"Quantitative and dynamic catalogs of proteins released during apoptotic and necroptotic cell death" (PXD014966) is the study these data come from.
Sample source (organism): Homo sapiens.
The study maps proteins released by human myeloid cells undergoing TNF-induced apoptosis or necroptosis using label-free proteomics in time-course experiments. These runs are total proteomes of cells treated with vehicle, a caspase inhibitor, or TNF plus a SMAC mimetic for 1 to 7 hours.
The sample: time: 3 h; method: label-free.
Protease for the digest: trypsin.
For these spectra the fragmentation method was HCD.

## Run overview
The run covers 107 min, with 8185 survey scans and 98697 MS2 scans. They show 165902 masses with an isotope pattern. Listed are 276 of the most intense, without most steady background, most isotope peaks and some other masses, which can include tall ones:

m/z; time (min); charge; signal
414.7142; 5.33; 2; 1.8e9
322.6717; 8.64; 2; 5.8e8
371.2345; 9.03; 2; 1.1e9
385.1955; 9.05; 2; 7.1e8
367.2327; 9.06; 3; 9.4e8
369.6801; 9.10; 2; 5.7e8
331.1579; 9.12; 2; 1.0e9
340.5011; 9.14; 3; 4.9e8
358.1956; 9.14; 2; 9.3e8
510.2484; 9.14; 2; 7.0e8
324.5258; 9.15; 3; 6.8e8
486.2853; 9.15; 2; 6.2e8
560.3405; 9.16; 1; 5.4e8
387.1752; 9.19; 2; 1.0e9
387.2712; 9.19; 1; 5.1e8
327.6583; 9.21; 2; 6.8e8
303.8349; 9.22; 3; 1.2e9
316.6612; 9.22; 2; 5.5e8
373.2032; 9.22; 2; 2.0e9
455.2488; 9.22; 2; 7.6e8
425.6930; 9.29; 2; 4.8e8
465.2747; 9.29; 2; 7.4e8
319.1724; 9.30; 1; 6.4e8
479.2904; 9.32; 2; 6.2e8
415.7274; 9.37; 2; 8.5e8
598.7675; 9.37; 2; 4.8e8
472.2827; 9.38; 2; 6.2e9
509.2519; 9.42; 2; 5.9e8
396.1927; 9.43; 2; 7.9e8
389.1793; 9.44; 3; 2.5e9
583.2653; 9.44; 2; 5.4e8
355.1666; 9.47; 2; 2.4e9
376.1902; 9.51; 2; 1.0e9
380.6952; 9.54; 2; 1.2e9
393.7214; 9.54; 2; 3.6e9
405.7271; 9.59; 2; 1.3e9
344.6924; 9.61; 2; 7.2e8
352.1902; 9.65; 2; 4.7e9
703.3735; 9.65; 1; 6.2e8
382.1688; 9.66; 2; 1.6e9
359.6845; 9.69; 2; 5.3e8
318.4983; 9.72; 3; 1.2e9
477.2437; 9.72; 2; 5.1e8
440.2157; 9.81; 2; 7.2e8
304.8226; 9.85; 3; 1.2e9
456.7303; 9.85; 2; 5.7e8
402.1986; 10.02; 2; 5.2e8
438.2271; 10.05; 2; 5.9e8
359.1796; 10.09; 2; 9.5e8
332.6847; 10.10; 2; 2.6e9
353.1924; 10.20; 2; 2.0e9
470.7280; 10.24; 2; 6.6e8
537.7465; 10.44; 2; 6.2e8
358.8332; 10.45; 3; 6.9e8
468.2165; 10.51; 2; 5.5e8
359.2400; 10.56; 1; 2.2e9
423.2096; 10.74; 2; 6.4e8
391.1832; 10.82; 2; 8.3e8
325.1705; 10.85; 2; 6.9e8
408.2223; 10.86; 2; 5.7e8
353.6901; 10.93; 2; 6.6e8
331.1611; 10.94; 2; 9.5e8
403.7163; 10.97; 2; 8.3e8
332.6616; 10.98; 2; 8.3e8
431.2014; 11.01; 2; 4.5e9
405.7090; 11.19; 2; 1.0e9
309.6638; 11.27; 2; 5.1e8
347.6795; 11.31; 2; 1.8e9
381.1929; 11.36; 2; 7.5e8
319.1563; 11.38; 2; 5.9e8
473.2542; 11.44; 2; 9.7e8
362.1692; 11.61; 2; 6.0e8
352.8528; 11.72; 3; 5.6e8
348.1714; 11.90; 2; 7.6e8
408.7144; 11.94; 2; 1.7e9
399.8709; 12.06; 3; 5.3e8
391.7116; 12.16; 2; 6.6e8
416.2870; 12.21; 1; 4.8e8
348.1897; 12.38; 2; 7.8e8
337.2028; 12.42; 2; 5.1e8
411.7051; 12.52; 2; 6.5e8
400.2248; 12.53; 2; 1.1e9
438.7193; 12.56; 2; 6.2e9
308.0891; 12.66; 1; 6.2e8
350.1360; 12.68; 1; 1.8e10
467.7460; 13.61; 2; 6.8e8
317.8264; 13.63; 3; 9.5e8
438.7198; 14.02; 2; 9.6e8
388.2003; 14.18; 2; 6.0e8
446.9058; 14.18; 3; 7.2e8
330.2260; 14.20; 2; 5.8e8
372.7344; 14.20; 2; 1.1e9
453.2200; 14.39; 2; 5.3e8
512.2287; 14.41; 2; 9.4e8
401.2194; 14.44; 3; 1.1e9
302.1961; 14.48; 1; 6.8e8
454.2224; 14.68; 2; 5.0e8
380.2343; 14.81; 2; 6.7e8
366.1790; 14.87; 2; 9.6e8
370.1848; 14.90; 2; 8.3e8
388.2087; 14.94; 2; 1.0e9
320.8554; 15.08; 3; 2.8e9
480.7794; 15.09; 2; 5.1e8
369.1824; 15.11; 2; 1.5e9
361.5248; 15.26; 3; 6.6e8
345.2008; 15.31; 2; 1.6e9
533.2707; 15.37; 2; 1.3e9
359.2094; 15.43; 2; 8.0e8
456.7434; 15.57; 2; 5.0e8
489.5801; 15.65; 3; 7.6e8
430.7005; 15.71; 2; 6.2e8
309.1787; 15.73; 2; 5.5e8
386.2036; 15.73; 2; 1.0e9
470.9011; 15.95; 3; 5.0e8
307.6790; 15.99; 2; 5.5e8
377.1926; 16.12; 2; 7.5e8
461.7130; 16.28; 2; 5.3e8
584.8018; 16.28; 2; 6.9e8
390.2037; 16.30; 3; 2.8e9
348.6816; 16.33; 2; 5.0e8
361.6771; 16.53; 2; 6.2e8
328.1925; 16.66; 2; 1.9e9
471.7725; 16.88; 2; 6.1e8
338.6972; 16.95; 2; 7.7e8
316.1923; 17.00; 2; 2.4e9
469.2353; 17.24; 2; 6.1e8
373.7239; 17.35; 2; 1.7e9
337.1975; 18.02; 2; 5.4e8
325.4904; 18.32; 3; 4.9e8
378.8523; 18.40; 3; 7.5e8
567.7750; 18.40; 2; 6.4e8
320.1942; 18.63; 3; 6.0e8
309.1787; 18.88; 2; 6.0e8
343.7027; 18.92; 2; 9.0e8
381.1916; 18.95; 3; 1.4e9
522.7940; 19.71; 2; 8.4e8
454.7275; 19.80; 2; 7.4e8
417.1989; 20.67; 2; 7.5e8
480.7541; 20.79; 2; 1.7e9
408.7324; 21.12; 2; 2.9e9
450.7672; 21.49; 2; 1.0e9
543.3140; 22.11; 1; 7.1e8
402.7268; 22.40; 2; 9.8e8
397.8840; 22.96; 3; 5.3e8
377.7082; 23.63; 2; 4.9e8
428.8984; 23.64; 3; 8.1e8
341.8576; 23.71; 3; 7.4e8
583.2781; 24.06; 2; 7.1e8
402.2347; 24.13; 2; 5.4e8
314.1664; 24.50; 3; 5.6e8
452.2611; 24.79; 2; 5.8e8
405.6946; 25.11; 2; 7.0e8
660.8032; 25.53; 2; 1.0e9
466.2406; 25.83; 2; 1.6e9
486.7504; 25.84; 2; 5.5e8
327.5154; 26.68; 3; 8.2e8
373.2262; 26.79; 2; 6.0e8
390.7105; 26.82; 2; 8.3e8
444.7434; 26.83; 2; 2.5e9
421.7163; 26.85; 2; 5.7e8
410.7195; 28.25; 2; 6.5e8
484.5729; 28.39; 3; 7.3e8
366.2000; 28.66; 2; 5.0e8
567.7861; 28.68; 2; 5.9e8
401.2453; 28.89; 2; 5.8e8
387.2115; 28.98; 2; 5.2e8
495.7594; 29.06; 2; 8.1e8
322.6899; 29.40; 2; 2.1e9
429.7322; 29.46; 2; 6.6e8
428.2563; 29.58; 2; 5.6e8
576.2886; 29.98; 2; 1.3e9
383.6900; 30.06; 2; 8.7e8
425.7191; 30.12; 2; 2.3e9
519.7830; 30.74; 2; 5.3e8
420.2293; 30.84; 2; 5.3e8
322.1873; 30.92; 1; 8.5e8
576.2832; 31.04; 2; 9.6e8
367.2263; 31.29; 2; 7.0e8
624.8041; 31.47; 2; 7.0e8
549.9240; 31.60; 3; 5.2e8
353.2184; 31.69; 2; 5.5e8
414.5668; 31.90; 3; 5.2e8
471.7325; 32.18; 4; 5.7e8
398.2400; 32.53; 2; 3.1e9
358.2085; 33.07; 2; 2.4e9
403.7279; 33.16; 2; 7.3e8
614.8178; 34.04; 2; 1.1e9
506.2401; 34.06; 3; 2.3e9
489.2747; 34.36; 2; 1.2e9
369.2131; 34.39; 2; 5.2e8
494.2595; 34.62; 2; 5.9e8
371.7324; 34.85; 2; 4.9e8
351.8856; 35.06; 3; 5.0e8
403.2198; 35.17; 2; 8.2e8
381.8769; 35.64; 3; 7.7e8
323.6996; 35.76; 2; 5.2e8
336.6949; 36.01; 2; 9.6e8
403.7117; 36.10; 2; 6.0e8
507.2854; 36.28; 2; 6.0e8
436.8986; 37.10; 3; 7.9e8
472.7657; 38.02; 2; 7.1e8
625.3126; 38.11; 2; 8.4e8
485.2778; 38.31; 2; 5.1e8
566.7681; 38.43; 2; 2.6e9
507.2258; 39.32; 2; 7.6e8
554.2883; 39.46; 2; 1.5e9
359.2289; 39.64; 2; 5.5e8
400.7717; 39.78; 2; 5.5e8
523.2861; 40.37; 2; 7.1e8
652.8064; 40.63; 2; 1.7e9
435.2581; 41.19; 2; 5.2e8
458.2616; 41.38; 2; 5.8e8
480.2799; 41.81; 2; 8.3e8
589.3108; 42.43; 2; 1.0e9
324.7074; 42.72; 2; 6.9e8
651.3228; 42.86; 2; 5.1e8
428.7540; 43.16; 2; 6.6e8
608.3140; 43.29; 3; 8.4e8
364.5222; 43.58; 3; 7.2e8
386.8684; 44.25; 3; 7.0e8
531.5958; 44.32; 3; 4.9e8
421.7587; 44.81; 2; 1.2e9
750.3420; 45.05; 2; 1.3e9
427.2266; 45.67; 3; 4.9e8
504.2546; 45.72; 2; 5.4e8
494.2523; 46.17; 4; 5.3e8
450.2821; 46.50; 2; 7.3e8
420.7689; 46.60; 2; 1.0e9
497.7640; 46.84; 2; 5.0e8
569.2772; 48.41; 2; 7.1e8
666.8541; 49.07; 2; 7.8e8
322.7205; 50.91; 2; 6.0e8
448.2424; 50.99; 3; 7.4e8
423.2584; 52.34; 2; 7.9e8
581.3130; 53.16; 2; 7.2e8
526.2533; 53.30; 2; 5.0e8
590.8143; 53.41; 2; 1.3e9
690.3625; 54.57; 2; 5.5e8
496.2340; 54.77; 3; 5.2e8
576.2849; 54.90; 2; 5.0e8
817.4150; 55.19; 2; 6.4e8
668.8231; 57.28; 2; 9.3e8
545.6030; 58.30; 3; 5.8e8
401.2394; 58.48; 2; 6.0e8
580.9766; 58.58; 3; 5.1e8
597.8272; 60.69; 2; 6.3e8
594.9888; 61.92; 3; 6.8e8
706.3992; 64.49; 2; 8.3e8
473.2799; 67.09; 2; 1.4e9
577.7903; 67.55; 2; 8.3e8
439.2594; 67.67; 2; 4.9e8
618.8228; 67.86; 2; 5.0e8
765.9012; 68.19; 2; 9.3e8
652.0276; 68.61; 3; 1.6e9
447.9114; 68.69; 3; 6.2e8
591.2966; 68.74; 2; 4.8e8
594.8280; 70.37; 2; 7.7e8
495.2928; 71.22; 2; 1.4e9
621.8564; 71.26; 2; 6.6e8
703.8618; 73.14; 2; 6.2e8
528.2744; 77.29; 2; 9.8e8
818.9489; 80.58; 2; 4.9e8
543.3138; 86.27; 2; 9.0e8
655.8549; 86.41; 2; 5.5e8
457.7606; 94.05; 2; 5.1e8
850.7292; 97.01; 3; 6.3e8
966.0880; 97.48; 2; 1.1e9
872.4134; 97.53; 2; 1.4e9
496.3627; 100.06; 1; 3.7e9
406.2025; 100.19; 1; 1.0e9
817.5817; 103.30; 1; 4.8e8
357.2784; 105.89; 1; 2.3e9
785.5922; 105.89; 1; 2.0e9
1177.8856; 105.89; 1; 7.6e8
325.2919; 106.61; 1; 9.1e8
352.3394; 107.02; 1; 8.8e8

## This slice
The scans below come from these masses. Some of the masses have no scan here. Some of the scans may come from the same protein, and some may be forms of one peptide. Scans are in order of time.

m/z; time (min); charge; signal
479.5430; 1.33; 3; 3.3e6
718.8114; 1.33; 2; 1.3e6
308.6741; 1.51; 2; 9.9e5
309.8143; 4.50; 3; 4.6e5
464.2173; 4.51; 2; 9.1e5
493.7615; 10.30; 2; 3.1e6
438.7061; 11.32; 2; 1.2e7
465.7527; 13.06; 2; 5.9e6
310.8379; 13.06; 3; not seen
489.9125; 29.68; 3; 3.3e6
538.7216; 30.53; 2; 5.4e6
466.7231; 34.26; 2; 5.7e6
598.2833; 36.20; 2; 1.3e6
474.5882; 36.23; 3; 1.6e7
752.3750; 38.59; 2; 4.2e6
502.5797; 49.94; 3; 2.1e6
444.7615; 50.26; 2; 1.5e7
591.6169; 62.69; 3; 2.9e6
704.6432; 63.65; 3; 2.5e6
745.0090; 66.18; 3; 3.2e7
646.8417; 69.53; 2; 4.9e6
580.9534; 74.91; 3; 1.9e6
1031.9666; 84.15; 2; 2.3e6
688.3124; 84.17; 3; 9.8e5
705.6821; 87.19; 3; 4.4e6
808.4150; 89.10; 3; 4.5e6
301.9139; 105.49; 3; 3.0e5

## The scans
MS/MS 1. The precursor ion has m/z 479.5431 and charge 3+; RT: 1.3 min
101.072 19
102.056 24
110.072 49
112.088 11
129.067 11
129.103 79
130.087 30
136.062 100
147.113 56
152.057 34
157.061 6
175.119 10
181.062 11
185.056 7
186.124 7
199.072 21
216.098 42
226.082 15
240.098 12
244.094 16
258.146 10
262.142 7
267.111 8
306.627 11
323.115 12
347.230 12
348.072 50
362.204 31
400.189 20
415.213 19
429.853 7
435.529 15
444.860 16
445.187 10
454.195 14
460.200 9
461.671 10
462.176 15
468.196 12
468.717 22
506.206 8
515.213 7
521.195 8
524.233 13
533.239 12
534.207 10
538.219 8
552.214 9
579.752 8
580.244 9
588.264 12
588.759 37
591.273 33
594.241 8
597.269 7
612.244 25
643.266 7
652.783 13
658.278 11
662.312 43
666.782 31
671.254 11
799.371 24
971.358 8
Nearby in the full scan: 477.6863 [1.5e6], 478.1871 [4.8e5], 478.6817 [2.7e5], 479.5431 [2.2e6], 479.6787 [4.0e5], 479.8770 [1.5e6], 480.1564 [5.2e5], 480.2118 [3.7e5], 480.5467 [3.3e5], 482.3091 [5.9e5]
Explained peaks:
immonium Q: 101.072
immonium E: 102.056
immonium H: 110.072
internal AG: 129.067
y1-H2O+: 129.103
y1-NH3+: 130.087
y1+: 147.113
a2+: 216.098
b2-H2O+: 226.082
b2+: 244.094
y2-NH3+: 258.146
internal EH: 267.111
y3+: 362.204
y8++: 400.189
y4-NH3+: 460.200
y9++: 468.717
y10-H2O++: 524.233
y10++: 533.239
b10++: 538.219
y11-H2O++: 588.264
y11-NH3++: 588.759
y6+: 591.273
y11++: 597.269
y12-H2O++: 652.783
y7+: 662.312
y8+: 799.371
Interpretation: NEQEHHAGGDSQK
Conf.: confident, 99%

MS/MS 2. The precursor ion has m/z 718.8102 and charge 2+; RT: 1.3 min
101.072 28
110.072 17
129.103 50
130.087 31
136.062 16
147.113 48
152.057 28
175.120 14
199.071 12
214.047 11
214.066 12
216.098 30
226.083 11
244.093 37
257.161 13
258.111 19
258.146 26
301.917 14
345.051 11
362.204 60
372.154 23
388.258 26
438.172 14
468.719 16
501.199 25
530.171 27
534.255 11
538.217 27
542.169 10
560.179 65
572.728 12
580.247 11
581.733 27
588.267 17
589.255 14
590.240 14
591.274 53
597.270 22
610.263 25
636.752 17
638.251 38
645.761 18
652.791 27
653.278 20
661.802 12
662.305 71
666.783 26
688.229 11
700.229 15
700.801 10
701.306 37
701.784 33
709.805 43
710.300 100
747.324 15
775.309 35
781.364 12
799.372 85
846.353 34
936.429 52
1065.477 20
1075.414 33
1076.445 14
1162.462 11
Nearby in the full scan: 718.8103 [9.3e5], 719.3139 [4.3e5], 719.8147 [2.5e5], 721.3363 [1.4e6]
The same neutral mass as scan 1, in a different charge state and at about the same time. Shared peaks include that scan's b10++, y1+, y3+, y6+, y7+, y8+, y9++ and y11++.
Explained peaks:
immonium Q: 101.072
immonium H: 110.072
y1-H2O+: 129.103
y1-NH3+: 130.087
y1+: 147.113
a2+: 216.098
b2-H2O+: 226.083
b2+: 244.093
y2-H2O+: 257.161
internal EQ: 258.111
y2-NH3+: 258.146
y3+: 362.204
b3+: 372.154
y9++: 468.719
b4+: 501.199
y5+: 534.255
b10++: 538.217
b11-H2O++: 572.728
b11++: 581.733
y11-H2O++: 588.267
y6+: 591.274
y11++: 597.270
a5+: 610.263
b12-H2O++: 636.752
b5+: 638.251
b12++: 645.761
y12-H2O++: 652.791
y12-NH3++: 653.278
y12++: 661.802
y7+: 662.305
precursor-H2O++: 709.805
precursor-NH3++: 710.300
a6+: 747.324
b6+: 775.309
y8-H2O+: 781.364
y8+: 799.372
b7+: 846.353
y9+: 936.429
y10+: 1065.477
b10+: 1075.414
b11+: 1162.462
Interpretation: NEQEHHAGGDSQK
Conf.: confident, 99%

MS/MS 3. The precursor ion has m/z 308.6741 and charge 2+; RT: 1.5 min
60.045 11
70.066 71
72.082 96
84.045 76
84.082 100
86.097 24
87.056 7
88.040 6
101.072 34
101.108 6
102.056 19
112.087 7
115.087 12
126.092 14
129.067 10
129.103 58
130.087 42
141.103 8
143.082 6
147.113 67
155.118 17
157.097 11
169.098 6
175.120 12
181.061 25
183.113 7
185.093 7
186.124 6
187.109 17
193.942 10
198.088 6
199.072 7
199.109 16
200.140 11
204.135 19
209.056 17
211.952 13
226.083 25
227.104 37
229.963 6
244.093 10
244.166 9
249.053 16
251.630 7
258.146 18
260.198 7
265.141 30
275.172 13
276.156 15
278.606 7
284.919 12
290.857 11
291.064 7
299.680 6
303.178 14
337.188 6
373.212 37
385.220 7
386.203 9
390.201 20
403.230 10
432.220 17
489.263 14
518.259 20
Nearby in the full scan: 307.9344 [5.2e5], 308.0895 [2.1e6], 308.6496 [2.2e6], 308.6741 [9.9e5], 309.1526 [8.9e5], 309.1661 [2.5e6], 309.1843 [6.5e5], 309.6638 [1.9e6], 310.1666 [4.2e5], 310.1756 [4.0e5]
Explained peaks:
immonium K-NH3: 84.082
immonium K: 101.108
a2+: 115.087
y1-H2O+: 129.103
y1-NH3+: 130.087
b2+: 143.082
y1+: 147.113
a3+: 186.124
y2-NH3+: 187.109
y2+: 204.135
y5-NH3+: 386.203
y5+: 403.230
Interpretation: AAAAAGGK
Conf.: probable, 85%

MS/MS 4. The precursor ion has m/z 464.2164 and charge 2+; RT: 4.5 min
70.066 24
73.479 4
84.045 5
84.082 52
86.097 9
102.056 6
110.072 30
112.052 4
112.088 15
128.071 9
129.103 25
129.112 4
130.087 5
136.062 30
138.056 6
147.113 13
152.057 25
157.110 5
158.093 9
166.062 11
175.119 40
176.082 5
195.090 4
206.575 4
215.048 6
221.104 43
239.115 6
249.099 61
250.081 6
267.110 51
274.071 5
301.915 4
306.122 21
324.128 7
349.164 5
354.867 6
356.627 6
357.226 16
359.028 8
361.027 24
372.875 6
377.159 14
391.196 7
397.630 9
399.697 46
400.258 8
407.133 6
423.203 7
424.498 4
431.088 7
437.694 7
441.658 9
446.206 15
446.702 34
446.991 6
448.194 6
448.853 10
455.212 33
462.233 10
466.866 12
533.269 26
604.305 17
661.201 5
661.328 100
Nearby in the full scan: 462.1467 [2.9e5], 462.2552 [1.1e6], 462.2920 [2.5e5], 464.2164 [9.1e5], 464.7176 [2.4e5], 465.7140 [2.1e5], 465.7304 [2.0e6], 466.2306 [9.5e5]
Explained peaks:
immonium E-H2O: 84.045
a1+: 102.056
immonium H: 110.072
immonium R-NH3: 112.088
immonium R: 129.112
y1-H2O+: 157.110
y1-NH3+: 158.093
y1+: 175.119
internal HG: 195.090
a2+: 239.115
b2-H2O+: 249.099
b2+: 267.110
b3-H2O+: 306.122
b3+: 324.128
b8++: 377.159
y3+: 391.196
y8++: 399.697
b5-H2O+: 448.194
precursor-H2O++: 455.212
y4+: 462.233
y5+: 533.269
y6+: 604.305
y7+: 661.328
Interpretation: EHGAAASER
Conf.: confident, 99%

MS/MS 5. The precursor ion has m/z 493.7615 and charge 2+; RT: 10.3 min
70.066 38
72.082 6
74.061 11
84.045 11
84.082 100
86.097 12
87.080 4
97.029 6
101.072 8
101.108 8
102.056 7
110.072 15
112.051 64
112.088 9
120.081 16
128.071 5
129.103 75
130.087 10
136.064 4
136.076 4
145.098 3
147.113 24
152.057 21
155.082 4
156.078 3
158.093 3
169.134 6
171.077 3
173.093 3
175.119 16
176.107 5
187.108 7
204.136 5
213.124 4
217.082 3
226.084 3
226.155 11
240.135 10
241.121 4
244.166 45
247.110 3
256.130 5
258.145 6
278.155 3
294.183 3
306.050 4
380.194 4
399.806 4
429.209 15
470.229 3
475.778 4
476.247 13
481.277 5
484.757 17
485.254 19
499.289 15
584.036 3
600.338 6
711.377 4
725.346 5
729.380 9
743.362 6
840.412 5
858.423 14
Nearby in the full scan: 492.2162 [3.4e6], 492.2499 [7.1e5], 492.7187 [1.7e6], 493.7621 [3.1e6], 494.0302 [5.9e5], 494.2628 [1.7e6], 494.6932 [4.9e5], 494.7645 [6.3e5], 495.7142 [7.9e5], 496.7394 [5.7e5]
Explained peaks:
immonium P: 70.066
immonium T: 74.061
immonium E-H2O: 84.045
immonium K-NH3: 84.082
a1+: 101.108
immonium E: 102.056
y1-H2O+: 129.103
y1-NH3+: 130.087
y1+: 147.113
y2-H2O+: 226.155
b2-H2O+: 240.135
b2-NH3+: 241.121
y2+: 244.166
internal TPG: 256.130
b2+: 258.145
b4-H2O+: 470.229
y5-H2O+: 481.277
precursor-H2O++: 484.757
precursor-NH3++: 485.254
y5+: 499.289
y6+: 600.338
b7-H2O+: 725.346
y7+: 729.380
b7+: 743.362
b8+: 840.412
y8+: 858.423
Interpretation: KEETPGTPK
Conf.: confident, 99%

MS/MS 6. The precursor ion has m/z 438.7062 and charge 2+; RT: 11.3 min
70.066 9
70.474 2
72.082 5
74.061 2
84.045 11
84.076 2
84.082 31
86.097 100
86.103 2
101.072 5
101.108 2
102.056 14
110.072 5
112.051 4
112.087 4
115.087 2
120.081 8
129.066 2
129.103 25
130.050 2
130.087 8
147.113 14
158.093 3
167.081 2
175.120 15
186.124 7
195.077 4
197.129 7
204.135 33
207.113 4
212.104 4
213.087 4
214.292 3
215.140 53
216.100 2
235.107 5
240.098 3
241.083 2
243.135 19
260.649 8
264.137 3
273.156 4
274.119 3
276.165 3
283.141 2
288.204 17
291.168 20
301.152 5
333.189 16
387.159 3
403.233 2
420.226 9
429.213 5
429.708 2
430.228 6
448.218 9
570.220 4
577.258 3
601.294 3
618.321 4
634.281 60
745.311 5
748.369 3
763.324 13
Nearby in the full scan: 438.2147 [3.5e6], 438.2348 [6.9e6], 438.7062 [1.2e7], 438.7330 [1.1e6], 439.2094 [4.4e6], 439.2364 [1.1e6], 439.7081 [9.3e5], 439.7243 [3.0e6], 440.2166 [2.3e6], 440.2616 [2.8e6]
Explained peaks:
immonium E-H2O: 84.045
immonium L/I: 86.097
immonium E: 102.056
immonium R-NH3: 112.087
y1-NH3+: 158.093
y1+: 175.120
a2+: 215.140
y4-NH3++: 216.100
b2+: 243.135
y3+: 333.189
y4+: 448.218
y5+: 577.258
y6+: 634.281
y7-H2O+: 745.311
y7+: 763.324
Interpretation: LEGEDSAR
Conf.: confident, 99%

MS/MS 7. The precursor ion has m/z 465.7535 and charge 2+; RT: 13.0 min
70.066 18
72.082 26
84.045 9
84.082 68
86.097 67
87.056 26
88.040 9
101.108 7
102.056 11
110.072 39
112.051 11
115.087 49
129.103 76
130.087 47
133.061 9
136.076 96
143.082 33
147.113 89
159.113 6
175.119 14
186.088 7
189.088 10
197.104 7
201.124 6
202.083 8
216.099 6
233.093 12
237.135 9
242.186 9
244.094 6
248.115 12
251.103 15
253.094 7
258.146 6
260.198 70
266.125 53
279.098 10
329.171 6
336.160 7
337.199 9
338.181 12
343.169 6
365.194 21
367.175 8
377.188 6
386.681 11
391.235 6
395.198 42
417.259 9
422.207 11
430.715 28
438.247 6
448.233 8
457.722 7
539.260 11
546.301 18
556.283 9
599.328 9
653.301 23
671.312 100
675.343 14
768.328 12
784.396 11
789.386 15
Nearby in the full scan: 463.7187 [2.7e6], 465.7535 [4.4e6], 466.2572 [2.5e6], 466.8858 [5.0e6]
Explained peaks:
immonium V: 72.082
immonium E-H2O: 84.045
immonium K-NH3: 84.082
immonium L/I: 86.097
immonium N: 87.056
immonium D: 88.040
immonium K: 101.108
immonium E: 102.056
y1-H2O+: 129.103
y1-NH3+: 130.087
y1+: 147.113
b2-NH3+: 197.104
y2-H2O+: 242.186
y2+: 260.198
b6++: 336.160
b3+: 343.169
b5-NH3+: 539.260
b5+: 556.283
b6-H2O+: 653.301
b6+: 671.312
b7+: 784.396
Interpretation: GREVNDLK
Conf.: probable, 90%

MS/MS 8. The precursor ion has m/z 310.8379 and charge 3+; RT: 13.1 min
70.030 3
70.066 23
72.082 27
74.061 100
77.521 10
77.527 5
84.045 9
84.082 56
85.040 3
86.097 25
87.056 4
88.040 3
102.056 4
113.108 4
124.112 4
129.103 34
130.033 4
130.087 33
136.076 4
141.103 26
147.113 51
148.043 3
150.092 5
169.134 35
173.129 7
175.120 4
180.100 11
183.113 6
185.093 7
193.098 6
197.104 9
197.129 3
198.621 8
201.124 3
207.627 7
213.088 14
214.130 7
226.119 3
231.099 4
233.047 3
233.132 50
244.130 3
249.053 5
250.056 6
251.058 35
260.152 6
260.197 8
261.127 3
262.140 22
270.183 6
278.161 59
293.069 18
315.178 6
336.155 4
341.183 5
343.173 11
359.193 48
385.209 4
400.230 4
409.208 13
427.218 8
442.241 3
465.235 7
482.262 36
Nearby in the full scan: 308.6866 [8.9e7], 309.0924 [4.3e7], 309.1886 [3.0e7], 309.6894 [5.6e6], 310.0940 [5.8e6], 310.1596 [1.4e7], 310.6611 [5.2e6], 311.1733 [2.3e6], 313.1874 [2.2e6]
Same neutral mass as scan 7, at another charge and at about the same time. The peaks in common include that scan's b3+, y1+ and y2+.
Explained peaks:
immonium V: 72.082
y1++: 74.061
immonium E-H2O: 84.045
immonium K-NH3: 84.082
immonium L/I: 86.097
immonium N: 87.056
immonium D: 88.040
immonium E: 102.056
y1-H2O+: 129.103
y1-NH3+: 130.087
y1+: 147.113
b2-NH3+: 197.104
b2+: 214.130
y2+: 260.197
a3+: 315.178
b3+: 343.173
y6++: 359.193
b4+: 442.241
Interpretation: GREVNDLK
Conf.: confident, 99%

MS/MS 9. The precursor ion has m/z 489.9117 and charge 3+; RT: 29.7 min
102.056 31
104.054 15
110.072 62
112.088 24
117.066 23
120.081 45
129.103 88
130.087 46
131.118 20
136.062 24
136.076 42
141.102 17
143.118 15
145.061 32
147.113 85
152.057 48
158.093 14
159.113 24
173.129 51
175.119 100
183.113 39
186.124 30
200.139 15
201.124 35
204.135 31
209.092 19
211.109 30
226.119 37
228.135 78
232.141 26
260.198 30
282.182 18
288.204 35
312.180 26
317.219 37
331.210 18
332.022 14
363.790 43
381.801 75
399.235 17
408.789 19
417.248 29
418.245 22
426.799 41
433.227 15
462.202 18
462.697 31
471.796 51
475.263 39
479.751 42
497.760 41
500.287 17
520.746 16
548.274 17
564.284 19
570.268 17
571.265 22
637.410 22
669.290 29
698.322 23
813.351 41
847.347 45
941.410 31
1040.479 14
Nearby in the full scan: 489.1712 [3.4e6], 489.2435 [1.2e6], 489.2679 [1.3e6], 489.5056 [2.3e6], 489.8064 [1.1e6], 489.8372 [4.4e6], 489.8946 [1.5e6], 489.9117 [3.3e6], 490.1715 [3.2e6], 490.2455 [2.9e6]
Explained peaks:
immonium E: 102.056
immonium H: 110.072
immonium R-NH3: 112.088
y1-NH3+: 158.093
y1+: 175.119
a2+: 200.139
b2-NH3+: 211.109
b2+: 228.135
y2+: 312.180
y7-H2O++: 462.202
y7-NH3++: 462.697
y8++: 520.746
y4+: 570.268
y9++: 571.265
y5+: 698.322
y6+: 813.351
y7+: 941.410
y8+: 1040.479
Interpretation: LNVTVQDQEEHR
Conf.: confident, 99%

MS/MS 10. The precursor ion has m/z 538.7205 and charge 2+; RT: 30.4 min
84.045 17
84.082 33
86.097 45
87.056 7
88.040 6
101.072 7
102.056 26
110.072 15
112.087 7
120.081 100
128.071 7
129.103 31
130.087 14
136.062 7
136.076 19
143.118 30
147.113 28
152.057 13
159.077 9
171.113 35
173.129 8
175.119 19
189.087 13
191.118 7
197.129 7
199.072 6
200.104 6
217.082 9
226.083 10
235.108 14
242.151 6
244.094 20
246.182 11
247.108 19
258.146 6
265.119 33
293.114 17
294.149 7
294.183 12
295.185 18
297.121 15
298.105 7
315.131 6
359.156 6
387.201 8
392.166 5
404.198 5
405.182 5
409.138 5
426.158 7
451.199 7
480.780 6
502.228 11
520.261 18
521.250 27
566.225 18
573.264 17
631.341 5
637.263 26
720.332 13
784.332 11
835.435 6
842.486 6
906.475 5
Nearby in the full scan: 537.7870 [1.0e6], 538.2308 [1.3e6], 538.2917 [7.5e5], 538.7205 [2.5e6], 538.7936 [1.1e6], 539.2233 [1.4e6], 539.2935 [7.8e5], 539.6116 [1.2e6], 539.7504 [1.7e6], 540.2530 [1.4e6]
Explained peaks:
immonium E-H2O: 84.045
immonium D: 88.040
a1+: 102.056
immonium R-NH3: 112.087
immonium F: 120.081
immonium Y: 136.076
y1+: 175.119
a2+: 265.119
b2+: 293.114
y3-CH4SO+: 387.201
y3+: 451.199
y4-CH4SO+: 502.228
y4+: 566.225
y5-CH4SO+: 573.264
y5+: 637.263
y6-CH4SO+: 720.332
y6+: 784.332
Interpretation: EYFADM(+15.99)ER
Conf.: confident, 99%

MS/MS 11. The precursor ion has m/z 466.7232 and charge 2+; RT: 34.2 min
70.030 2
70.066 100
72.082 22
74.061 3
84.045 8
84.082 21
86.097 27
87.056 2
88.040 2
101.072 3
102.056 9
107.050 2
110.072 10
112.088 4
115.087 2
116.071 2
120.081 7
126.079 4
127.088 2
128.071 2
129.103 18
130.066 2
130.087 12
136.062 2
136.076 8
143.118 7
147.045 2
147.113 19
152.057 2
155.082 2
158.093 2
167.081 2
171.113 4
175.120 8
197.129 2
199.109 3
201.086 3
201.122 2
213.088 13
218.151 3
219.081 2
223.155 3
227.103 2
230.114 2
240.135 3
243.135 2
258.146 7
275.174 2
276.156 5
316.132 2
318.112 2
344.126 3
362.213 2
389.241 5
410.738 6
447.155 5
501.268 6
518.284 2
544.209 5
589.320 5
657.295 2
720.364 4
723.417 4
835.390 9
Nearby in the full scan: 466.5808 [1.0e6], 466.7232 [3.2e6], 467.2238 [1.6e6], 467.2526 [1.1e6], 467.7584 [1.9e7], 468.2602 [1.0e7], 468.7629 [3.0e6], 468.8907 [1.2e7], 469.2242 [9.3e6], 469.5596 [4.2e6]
Explained peaks:
immonium P: 70.066
immonium E-H2O: 84.045
immonium K-NH3: 84.082
immonium L/I: 86.097
immonium D: 88.040
immonium E: 102.056
y1-H2O+: 129.103
y1-NH3+: 130.087
y1+: 147.113
internal AE: 201.086
b2+: 213.088
internal EI: 243.135
y2-H2O+: 258.146
y2+: 276.156
a3+: 316.132
internal DMA: 318.112
b3+: 344.126
y3+: 389.241
internal DMAE: 447.155
y4+: 518.284
b5+: 544.209
y5+: 589.320
b6+: 657.295
y6+: 720.364
y7+: 835.390
Interpretation: PDMAEIEK
Conf.: probable, 90%

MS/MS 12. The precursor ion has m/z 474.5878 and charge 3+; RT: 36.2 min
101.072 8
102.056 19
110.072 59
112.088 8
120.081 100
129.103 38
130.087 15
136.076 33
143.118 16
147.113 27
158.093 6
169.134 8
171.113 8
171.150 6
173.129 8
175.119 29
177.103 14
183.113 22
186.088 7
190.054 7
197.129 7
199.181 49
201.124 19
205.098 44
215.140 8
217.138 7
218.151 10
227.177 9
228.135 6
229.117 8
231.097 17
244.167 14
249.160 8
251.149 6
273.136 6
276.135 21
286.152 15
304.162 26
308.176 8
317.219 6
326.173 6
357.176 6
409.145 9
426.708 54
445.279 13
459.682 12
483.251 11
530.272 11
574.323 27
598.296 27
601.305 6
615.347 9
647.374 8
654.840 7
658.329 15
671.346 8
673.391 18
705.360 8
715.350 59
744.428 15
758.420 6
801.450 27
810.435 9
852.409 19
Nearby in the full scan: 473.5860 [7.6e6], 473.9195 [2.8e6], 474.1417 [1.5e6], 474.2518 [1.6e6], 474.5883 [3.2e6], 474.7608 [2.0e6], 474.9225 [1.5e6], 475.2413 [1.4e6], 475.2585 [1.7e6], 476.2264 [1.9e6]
Explained peaks:
immonium E: 102.056
immonium H: 110.072
immonium R-NH3: 112.088
y1-NH3+: 158.093
y1+: 175.119
internal GGA: 186.088
a2+: 199.181
b2+: 227.177
y10++: 426.708
y11++: 483.251
y6+: 530.272
y13++: 598.296
y7+: 601.305
y14++: 654.840
y8+: 658.329
y9+: 715.350
y10+: 852.409
Interpretation: LLTEIHGGAGGPSGR
Conf.: confident, 99%
Likely co-fragmented peptide: FGAVEGAVAK/2 at m/z 474.76, with y1+ 147.113, b2+ 205.098, y2+ 218.151, b3+ 276.135, y3+ 317.219, y5+ 445.279, y6+ 574.323, y7+ 673.391, y8+ 744.428, y9+ 801.450

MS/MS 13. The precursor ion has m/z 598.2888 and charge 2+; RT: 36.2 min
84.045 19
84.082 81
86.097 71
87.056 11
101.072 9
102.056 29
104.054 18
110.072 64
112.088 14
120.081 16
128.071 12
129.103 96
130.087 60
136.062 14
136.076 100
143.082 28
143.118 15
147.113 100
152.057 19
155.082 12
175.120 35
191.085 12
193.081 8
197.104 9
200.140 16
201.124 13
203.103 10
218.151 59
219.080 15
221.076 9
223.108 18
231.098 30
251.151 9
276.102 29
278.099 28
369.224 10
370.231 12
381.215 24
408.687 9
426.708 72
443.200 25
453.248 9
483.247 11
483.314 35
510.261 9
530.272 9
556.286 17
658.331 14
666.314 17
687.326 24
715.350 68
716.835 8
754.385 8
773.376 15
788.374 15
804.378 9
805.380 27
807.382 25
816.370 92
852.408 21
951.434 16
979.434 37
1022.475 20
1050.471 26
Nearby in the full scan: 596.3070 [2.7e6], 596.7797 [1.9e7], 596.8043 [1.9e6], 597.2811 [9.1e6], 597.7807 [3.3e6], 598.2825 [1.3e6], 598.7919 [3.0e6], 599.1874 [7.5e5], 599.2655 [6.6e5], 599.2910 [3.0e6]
Compared with scan 12, this peptide measures about 226.18 Da lighter. Shared peaks include scan 12's y1+, y6+, y8+, y9+, y10+, y10++ and y11++.
Explained peaks:
immonium E-H2O: 84.045
immonium L/I: 86.097
immonium E: 102.056
immonium H: 110.072
immonium R-NH3: 112.088
y1+: 175.120
a2+: 203.103
b2+: 231.098
y10++: 426.708
y11++: 483.247
y6+: 530.272
y8+: 658.331
b7+: 666.314
y9+: 715.350
y10+: 852.408
Interpretation: TEIHGGAGGPSGR
Conf.: probable, 90%

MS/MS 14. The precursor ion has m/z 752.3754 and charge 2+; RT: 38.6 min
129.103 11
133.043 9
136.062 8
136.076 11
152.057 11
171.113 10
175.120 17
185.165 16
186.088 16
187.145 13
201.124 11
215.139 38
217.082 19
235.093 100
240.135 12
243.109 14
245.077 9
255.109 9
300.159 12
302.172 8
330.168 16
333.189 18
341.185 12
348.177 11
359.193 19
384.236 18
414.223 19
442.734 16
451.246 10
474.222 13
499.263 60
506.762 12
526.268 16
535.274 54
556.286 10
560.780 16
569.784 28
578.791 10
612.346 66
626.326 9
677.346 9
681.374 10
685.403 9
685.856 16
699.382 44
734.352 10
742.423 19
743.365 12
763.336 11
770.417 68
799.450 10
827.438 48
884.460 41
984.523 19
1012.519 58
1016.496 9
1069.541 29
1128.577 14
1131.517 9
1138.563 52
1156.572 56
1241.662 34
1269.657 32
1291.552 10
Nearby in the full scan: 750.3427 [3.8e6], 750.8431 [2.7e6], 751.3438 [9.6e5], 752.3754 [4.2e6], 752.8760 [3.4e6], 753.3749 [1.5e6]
Explained peaks:
internal GQ: 186.088
internal LT-CO: 187.145
internal LS: 201.124
internal LT: 215.139
y2-H2O+: 217.082
y2+: 235.093
internal GGQ: 243.109
internal SLT: 302.172
y3-H2O+: 330.168
y3+: 348.177
internal GSLT: 359.193
b3+: 384.236
b8++: 414.223
b9++: 442.734
y5-H2O+: 474.222
b4+: 499.263
b10++: 506.762
b11-H2O++: 526.268
b11++: 535.274
b12-H2O++: 569.784
b12++: 578.791
b5+: 612.346
b13-H2O++: 626.326
b14-NH3++: 677.346
b6-H2O+: 681.374
b14++: 685.856
b6+: 699.382
a7+: 742.423
precursor-H2O++: 743.365
b7+: 770.417
b8+: 827.438
b9+: 884.460
a10+: 984.523
b10+: 1012.519
b11+: 1069.541
a12+: 1128.577
b12-H2O+: 1138.563
b12+: 1156.572
a13+: 1241.662
b13+: 1269.657
Interpretation: RVQDLSAGGQGSLTD
Conf.: confident, 99%

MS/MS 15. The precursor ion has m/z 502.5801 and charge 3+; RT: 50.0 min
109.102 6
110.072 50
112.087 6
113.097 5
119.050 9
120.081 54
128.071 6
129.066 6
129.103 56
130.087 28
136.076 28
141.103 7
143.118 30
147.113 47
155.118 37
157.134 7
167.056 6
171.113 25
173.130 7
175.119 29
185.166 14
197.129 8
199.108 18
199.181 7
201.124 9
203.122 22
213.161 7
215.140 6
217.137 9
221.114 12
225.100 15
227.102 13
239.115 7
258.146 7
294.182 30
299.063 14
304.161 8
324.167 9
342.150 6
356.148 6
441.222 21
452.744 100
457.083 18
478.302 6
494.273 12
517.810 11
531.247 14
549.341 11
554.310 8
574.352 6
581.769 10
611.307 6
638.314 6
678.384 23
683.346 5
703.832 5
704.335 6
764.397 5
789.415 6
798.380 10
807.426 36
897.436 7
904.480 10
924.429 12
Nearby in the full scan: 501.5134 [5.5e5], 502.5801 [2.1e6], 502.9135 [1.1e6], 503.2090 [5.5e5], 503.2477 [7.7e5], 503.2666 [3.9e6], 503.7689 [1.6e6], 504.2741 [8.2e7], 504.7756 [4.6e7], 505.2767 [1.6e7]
Explained peaks:
immonium H: 110.072
immonium F: 120.081
y1-H2O+: 129.103
y1-NH3+: 130.087
y1+: 147.113
a2+: 203.122
y2+: 294.182
y8++: 531.247
y9++: 581.769
y10++: 638.314
y11++: 703.832
y11++ isotope: 704.335
y6+: 764.397
y7+: 924.429
Interpretation: VMITHC(+57.02)NLNEFK
Conf.: confident, 99%
Likely co-fragmented peptide: GISHVIVDEIHER/3 at m/z 501.94, with b2+ 171.113, y1+ 175.119, b3+ 258.146, y2+ 304.161, y3+ 441.222, b5+ 494.273, y4+ 554.310, y5+ 683.346, y6+ 798.380

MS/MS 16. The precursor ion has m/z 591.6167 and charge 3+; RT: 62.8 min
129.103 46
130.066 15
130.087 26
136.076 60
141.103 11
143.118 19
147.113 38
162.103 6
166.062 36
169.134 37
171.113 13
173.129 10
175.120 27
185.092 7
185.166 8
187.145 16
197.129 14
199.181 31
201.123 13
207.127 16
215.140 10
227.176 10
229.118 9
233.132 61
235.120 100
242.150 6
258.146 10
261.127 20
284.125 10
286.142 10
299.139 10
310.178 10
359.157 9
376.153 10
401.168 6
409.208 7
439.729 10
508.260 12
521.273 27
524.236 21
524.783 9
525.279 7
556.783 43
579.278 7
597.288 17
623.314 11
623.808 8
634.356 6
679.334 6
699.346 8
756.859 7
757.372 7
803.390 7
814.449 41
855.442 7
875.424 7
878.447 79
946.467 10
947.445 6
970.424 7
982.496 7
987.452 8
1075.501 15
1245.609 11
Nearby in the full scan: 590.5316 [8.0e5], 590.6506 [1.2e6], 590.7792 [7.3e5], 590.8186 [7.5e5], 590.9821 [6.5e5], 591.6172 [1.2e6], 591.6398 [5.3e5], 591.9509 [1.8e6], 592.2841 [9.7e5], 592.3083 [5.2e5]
Explained peaks:
y1-H2O+: 129.103
y1-NH3+: 130.087
immonium Y: 136.076
y1+: 147.113
b2-CH4SO+: 197.129
a2+: 233.132
b2+: 261.127
internal LDG: 286.142
y2+: 310.178
b3+: 376.153
internal DGLD: 401.168
y7++: 439.729
y8++: 508.260
y4+: 521.273
y9-CH4SO++: 524.783
y9++: 556.783
b6-CH4SO+: 597.288
y5+: 634.356
y12++: 699.346
y13++: 756.859
y7-CH4SO+: 814.449
y7+: 878.447
Interpretation: M(+15.99)LDGLDPHPM(+15.99)LPNYK
Conf.: confident, 99%

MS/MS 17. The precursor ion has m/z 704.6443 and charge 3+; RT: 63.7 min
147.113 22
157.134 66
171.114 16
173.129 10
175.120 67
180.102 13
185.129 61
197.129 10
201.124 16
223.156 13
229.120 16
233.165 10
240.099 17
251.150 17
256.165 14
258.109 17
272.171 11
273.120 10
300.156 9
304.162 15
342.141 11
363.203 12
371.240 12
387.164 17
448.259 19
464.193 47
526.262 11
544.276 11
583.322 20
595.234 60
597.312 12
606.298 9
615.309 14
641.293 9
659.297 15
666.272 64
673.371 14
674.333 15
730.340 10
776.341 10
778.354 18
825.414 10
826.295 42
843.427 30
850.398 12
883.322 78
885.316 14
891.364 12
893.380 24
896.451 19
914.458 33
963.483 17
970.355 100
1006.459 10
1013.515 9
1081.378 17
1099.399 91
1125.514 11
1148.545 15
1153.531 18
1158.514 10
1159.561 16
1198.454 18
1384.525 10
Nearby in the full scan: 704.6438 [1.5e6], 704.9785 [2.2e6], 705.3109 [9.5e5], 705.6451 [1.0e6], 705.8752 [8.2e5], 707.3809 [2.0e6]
Explained peaks:
a2+: 157.134
internal AV: 171.114
y1+: 175.120
b2+: 185.129
internal LD-CO: 201.124
internal LD: 229.120
b3+: 256.165
internal ASGG: 273.120
internal ALD: 300.156
y2+: 304.162
y3+: 464.193
b7-H2O+: 526.262
b7+: 544.276
y4+: 595.234
b8+: 615.309
y5+: 666.272
b10-H2O+: 825.414
y6+: 826.295
b10+: 843.427
y7+: 883.322
b11-H2O+: 896.451
b11+: 914.458
y8+: 970.355
b12+: 1013.515
y9-H2O+: 1081.378
y9+: 1099.399
y10+: 1198.454
y12+: 1384.525
Interpretation: ALASGGSALDAVESGC(+57.02)AMC(+57.02)ER
Conf.: confident, 99%

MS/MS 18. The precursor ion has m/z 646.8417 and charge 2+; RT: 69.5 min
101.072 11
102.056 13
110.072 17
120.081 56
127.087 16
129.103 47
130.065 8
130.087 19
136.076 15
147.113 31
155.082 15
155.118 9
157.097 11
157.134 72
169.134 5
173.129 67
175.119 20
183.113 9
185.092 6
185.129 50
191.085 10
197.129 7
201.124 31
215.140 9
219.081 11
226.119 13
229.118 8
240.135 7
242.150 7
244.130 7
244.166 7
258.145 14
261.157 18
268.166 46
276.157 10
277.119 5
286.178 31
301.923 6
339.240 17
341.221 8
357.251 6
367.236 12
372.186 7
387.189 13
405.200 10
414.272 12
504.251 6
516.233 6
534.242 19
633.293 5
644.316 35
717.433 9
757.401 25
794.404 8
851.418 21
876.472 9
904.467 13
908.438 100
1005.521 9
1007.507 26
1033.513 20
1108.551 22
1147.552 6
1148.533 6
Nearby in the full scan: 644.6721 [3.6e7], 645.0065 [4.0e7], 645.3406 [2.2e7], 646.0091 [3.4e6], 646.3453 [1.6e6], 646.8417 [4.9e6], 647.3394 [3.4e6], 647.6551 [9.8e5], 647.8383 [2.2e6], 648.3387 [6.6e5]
Explained peaks:
immonium E: 102.056
immonium F: 120.081
y1-H2O+: 129.103
y1-NH3+: 130.087
y1+: 147.113
internal VG: 157.097
a2+: 157.134
internal TV-CO: 173.129
internal TV-H2O: 183.113
b2+: 185.129
internal LT-H2O: 197.129
internal TV: 201.124
internal LT: 215.140
y2-H2O+: 258.145
b3-H2O+: 268.166
y2+: 276.157
b3+: 286.178
b4-H2O+: 367.236
y3-H2O+: 387.189
y3+: 405.200
y9++: 504.251
y4-H2O+: 516.233
y4+: 534.242
y6+: 794.404
y7+: 851.418
y8+: 908.438
y9+: 1007.507
y10+: 1108.551
Interpretation: ALTVGGFIEEEK
Conf.: confident, 99%

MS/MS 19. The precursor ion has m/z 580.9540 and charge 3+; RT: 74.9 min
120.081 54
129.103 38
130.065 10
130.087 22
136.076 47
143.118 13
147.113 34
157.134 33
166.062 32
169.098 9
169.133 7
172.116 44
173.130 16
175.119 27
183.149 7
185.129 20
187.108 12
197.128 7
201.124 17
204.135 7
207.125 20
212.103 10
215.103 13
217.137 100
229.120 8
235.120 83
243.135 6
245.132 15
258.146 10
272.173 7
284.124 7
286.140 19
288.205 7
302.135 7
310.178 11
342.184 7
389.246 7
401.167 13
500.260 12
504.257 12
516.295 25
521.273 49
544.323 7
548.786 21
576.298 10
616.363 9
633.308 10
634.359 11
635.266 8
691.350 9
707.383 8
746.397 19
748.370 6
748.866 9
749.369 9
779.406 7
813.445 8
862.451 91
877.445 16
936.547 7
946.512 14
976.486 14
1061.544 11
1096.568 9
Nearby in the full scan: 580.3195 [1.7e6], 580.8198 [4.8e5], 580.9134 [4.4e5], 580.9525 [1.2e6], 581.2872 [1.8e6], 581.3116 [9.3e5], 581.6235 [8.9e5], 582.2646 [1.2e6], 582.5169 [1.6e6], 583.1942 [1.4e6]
Compared with scan 16, the neutral mass is about 31.99 Da lighter. The peaks in common include that scan's y1+, y2+, y4+ and y5+.
Explained peaks:
y1-H2O+: 129.103
y1-NH3+: 130.087
immonium Y: 136.076
y1+: 147.113
a2+: 217.137
b2+: 245.132
internal LDG: 286.140
y2+: 310.178
internal PML: 342.184
internal DGLD: 401.167
y8++: 500.260
y4+: 521.273
y9++: 548.786
internal PHPML: 576.298
y5+: 634.359
y12++: 691.350
y6-NH3+: 748.370
y13++: 748.866
y13++ isotope: 749.369
y7+: 862.451
y9+: 1096.568
Interpretation: MLDGLDPHPMLPNYK
Conf.: confident, 99%

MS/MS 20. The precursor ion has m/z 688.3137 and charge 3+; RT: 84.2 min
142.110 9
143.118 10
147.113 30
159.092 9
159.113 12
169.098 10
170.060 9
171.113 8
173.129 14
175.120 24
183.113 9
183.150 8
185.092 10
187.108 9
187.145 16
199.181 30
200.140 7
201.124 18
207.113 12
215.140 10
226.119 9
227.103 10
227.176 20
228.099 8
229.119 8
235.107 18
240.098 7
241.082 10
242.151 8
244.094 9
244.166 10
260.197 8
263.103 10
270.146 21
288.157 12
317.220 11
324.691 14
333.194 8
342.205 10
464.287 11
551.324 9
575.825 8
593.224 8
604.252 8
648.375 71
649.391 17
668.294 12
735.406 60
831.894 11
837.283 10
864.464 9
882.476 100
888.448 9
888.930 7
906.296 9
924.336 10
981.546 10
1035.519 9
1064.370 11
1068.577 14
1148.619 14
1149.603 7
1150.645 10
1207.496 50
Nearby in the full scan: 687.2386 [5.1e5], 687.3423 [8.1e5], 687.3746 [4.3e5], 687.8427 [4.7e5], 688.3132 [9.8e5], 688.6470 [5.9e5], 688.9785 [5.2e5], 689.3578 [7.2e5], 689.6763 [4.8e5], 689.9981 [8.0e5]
Explained peaks:
internal GL-CO: 143.118
y1+: 147.113
y3++: 159.113
internal SV-H2O: 169.098
internal GL: 171.113
internal SP: 185.092
internal SV: 187.108
a2+: 235.107
internal NE: 244.094
y2+: 260.197
b2+: 263.103
y3+: 317.220
y6++: 324.691
y4+: 464.287
y5+: 551.324
b5+: 593.224
y6+: 648.375
y7+: 735.406
y8-H2O+: 864.464
y8+: 882.476
y9+: 981.546
y10+: 1068.577
Interpretation: FDSNEEDSASVFSPSFGLK
Conf.: confident, 99%

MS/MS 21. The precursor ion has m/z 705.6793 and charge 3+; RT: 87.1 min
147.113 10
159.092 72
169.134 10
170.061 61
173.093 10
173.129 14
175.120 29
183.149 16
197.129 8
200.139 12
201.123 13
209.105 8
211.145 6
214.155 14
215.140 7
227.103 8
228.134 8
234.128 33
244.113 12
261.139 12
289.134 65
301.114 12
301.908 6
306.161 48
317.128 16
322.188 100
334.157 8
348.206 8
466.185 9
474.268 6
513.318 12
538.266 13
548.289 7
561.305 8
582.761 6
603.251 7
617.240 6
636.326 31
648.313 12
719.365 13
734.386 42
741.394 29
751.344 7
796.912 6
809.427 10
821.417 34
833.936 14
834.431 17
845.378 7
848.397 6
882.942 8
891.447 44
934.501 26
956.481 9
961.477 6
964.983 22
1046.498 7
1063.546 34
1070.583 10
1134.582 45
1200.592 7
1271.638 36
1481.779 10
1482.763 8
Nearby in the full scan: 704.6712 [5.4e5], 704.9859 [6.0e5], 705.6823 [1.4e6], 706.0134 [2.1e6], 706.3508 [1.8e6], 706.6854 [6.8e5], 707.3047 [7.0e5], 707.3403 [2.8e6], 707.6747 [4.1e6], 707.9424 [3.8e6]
Explained peaks:
immonium W: 159.092
internal PV-CO: 169.134
internal LS-CO: 173.129
y1+: 175.120
internal PI-CO: 183.149
internal PV: 197.129
internal LS: 201.123
internal HA: 209.105
internal PI: 211.145
internal N(+0.98)GQ: 301.114
a2+: 306.161
y2+: 322.188
b2+: 334.157
internal PIH: 348.206
y4+: 538.266
b10-NH3++: 582.761
b5-NH3+: 617.240
y11++: 636.326
y6+: 734.386
y13++: 741.394
y14-NH3++: 796.912
y7+: 821.417
y15++: 833.936
y15++ isotope: 834.431
y16-NH3++: 882.942
y16++: 891.447
y8+: 934.501
y17++: 964.983
y9+: 1063.546
y10+: 1134.582
y11+: 1271.638
y13+: 1481.779
Interpretation: WFN(+0.98)GQPIHAELSPVTDFR
Conf.: probable, 95%

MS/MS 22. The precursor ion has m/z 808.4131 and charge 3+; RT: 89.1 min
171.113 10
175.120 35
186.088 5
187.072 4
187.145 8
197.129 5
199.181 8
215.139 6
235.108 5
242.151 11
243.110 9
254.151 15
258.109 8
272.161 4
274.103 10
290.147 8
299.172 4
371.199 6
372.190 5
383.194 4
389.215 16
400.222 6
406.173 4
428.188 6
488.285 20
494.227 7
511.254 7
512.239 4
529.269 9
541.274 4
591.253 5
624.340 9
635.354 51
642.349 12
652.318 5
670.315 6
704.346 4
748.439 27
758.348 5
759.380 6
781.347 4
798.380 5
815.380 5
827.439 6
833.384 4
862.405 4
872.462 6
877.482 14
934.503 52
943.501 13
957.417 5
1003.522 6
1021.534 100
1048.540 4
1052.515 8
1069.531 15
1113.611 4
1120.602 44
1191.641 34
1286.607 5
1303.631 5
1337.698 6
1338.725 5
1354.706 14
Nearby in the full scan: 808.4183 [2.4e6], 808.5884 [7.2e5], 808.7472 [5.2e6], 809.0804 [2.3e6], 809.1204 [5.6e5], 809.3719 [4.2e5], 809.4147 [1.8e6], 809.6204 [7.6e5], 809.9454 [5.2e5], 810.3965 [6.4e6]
Explained peaks:
internal LG: 171.113
y1+: 175.120
internal GQ: 186.088
internal GE: 187.072
internal TI-CO: 187.145
internal TI-H2O: 197.129
internal TI: 215.139
internal YA: 235.108
internal IQ: 242.151
internal QN: 243.110
b3-H2O+: 254.151
internal QE: 258.109
b3+: 272.161
internal SGE: 274.103
y2+: 290.147
internal LGQ: 299.172
y3-NH3+: 372.190
b4-NH3+: 383.194
y3+: 389.215
b4+: 400.222
internal NQY: 406.173
internal GQNQ: 428.188
y4+: 488.285
b5-H2O+: 511.254
b5-NH3+: 512.239
b5+: 529.269
b6-H2O+: 624.340
y5+: 635.354
b6+: 642.349
y6+: 748.439
y7+: 877.482
y8+: 934.503
y9-H2O+: 1003.522
y9+: 1021.534
b10+: 1069.531
y10+: 1120.602
y11+: 1191.641
b12-NH3+: 1286.607
b12+: 1303.631
y12+: 1354.706
Interpretation: GTIQELGQNQYAVSGEIFVVDR
Conf.: confident, 99%

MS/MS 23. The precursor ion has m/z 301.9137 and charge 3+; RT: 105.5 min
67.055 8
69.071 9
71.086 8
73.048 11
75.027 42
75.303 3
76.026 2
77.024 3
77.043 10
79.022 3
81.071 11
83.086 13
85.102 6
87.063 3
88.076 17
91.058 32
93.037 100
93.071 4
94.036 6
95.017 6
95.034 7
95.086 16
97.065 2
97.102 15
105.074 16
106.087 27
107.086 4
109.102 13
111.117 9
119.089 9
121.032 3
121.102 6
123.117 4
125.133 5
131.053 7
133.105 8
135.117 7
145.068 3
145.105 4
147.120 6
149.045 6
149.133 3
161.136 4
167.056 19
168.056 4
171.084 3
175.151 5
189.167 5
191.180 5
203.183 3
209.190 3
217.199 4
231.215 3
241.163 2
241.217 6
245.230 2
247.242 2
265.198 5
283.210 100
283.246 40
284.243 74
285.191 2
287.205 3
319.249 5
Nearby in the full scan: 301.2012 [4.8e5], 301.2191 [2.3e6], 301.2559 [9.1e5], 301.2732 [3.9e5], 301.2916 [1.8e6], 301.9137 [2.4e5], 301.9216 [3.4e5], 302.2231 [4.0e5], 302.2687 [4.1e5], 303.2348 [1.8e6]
Explained peaks: none made
Interpretation: no confident match

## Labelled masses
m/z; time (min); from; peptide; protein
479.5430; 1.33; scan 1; NEQEHHAGGDSQK; GALNT7
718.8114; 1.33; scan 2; NEQEHHAGGDSQK; GALNT7
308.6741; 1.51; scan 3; AAAAAGGK; ABT1
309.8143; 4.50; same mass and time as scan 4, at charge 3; EHGAAASER; RBM27
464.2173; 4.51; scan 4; EHGAAASER; RBM27
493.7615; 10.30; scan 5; KEETPGTPK; SEC62
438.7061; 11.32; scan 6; LEGEDSAR; PCK2
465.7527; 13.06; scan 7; GREVNDLK; TOP2B
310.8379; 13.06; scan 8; GREVNDLK; TOP2B
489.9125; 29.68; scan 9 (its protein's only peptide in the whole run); LNVTVQDQEEHR; ETNK1 (rests on one peptide)
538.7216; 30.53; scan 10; EYFADM(+15.99)ER; TOP2B
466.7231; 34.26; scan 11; PDMAEIEK; -
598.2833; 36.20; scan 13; TEIHGGAGGPSGR; UBE2S
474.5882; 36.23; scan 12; LLTEIHGGAGGPSGR; UBE2S
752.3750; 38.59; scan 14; RVQDLSAGGQGSLTD; TXLNA
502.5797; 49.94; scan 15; VMITHC(+57.02)NLNEFK; GALNT7
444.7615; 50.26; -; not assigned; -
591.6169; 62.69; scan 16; M(+15.99)LDGLDPHPM(+15.99)LPNYK; TOP2B
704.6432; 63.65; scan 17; ALASGGSALDAVESGC(+57.02)AMC(+57.02)ER; AGA
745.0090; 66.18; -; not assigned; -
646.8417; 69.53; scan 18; ALTVGGFIEEEK; RBM27
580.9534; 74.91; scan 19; MLDGLDPHPMLPNYK; TOP2B
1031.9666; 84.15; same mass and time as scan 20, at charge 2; FDSNEEDSASVFSPSFGLK; TOP2B
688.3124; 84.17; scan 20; FDSNEEDSASVFSPSFGLK; TOP2B
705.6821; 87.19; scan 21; WFN(+0.98)GQPIHAELSPVTDFR; U2AF1
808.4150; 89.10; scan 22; GTIQELGQNQYAVSGEIFVVDR; TOP2B
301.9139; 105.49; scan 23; not assigned; -

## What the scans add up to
- Scans 1, 2 and 15: 2 peptides of N-acetylgalactosaminyltransferase 7 (GALNT7, Q86SF2). These scans cover residues 93-105 and 595-606 of its 657 residues.
- Scans 4 and 18: 2 peptides of RNA-binding protein 27 (RBM27, Q9P2N5). These scans cover residues 434-442 and 977-988 of its 1060 residues.
- Scans 7, 8, 10, 16, 19, 20 and 22: 5 peptides of DNA topoisomerase 2-beta (TOP2B, Q02880). These scans cover residues 647-654, 900-914, 918-939, 1170-1177 and 1464-1482 of its 1626 residues.
- Scans 12 and 13: 2 peptides of Ubiquitin-conjugating enzyme E2 S (UBE2S, Q16763). These scans cover residues 150-164 of its 222 residues.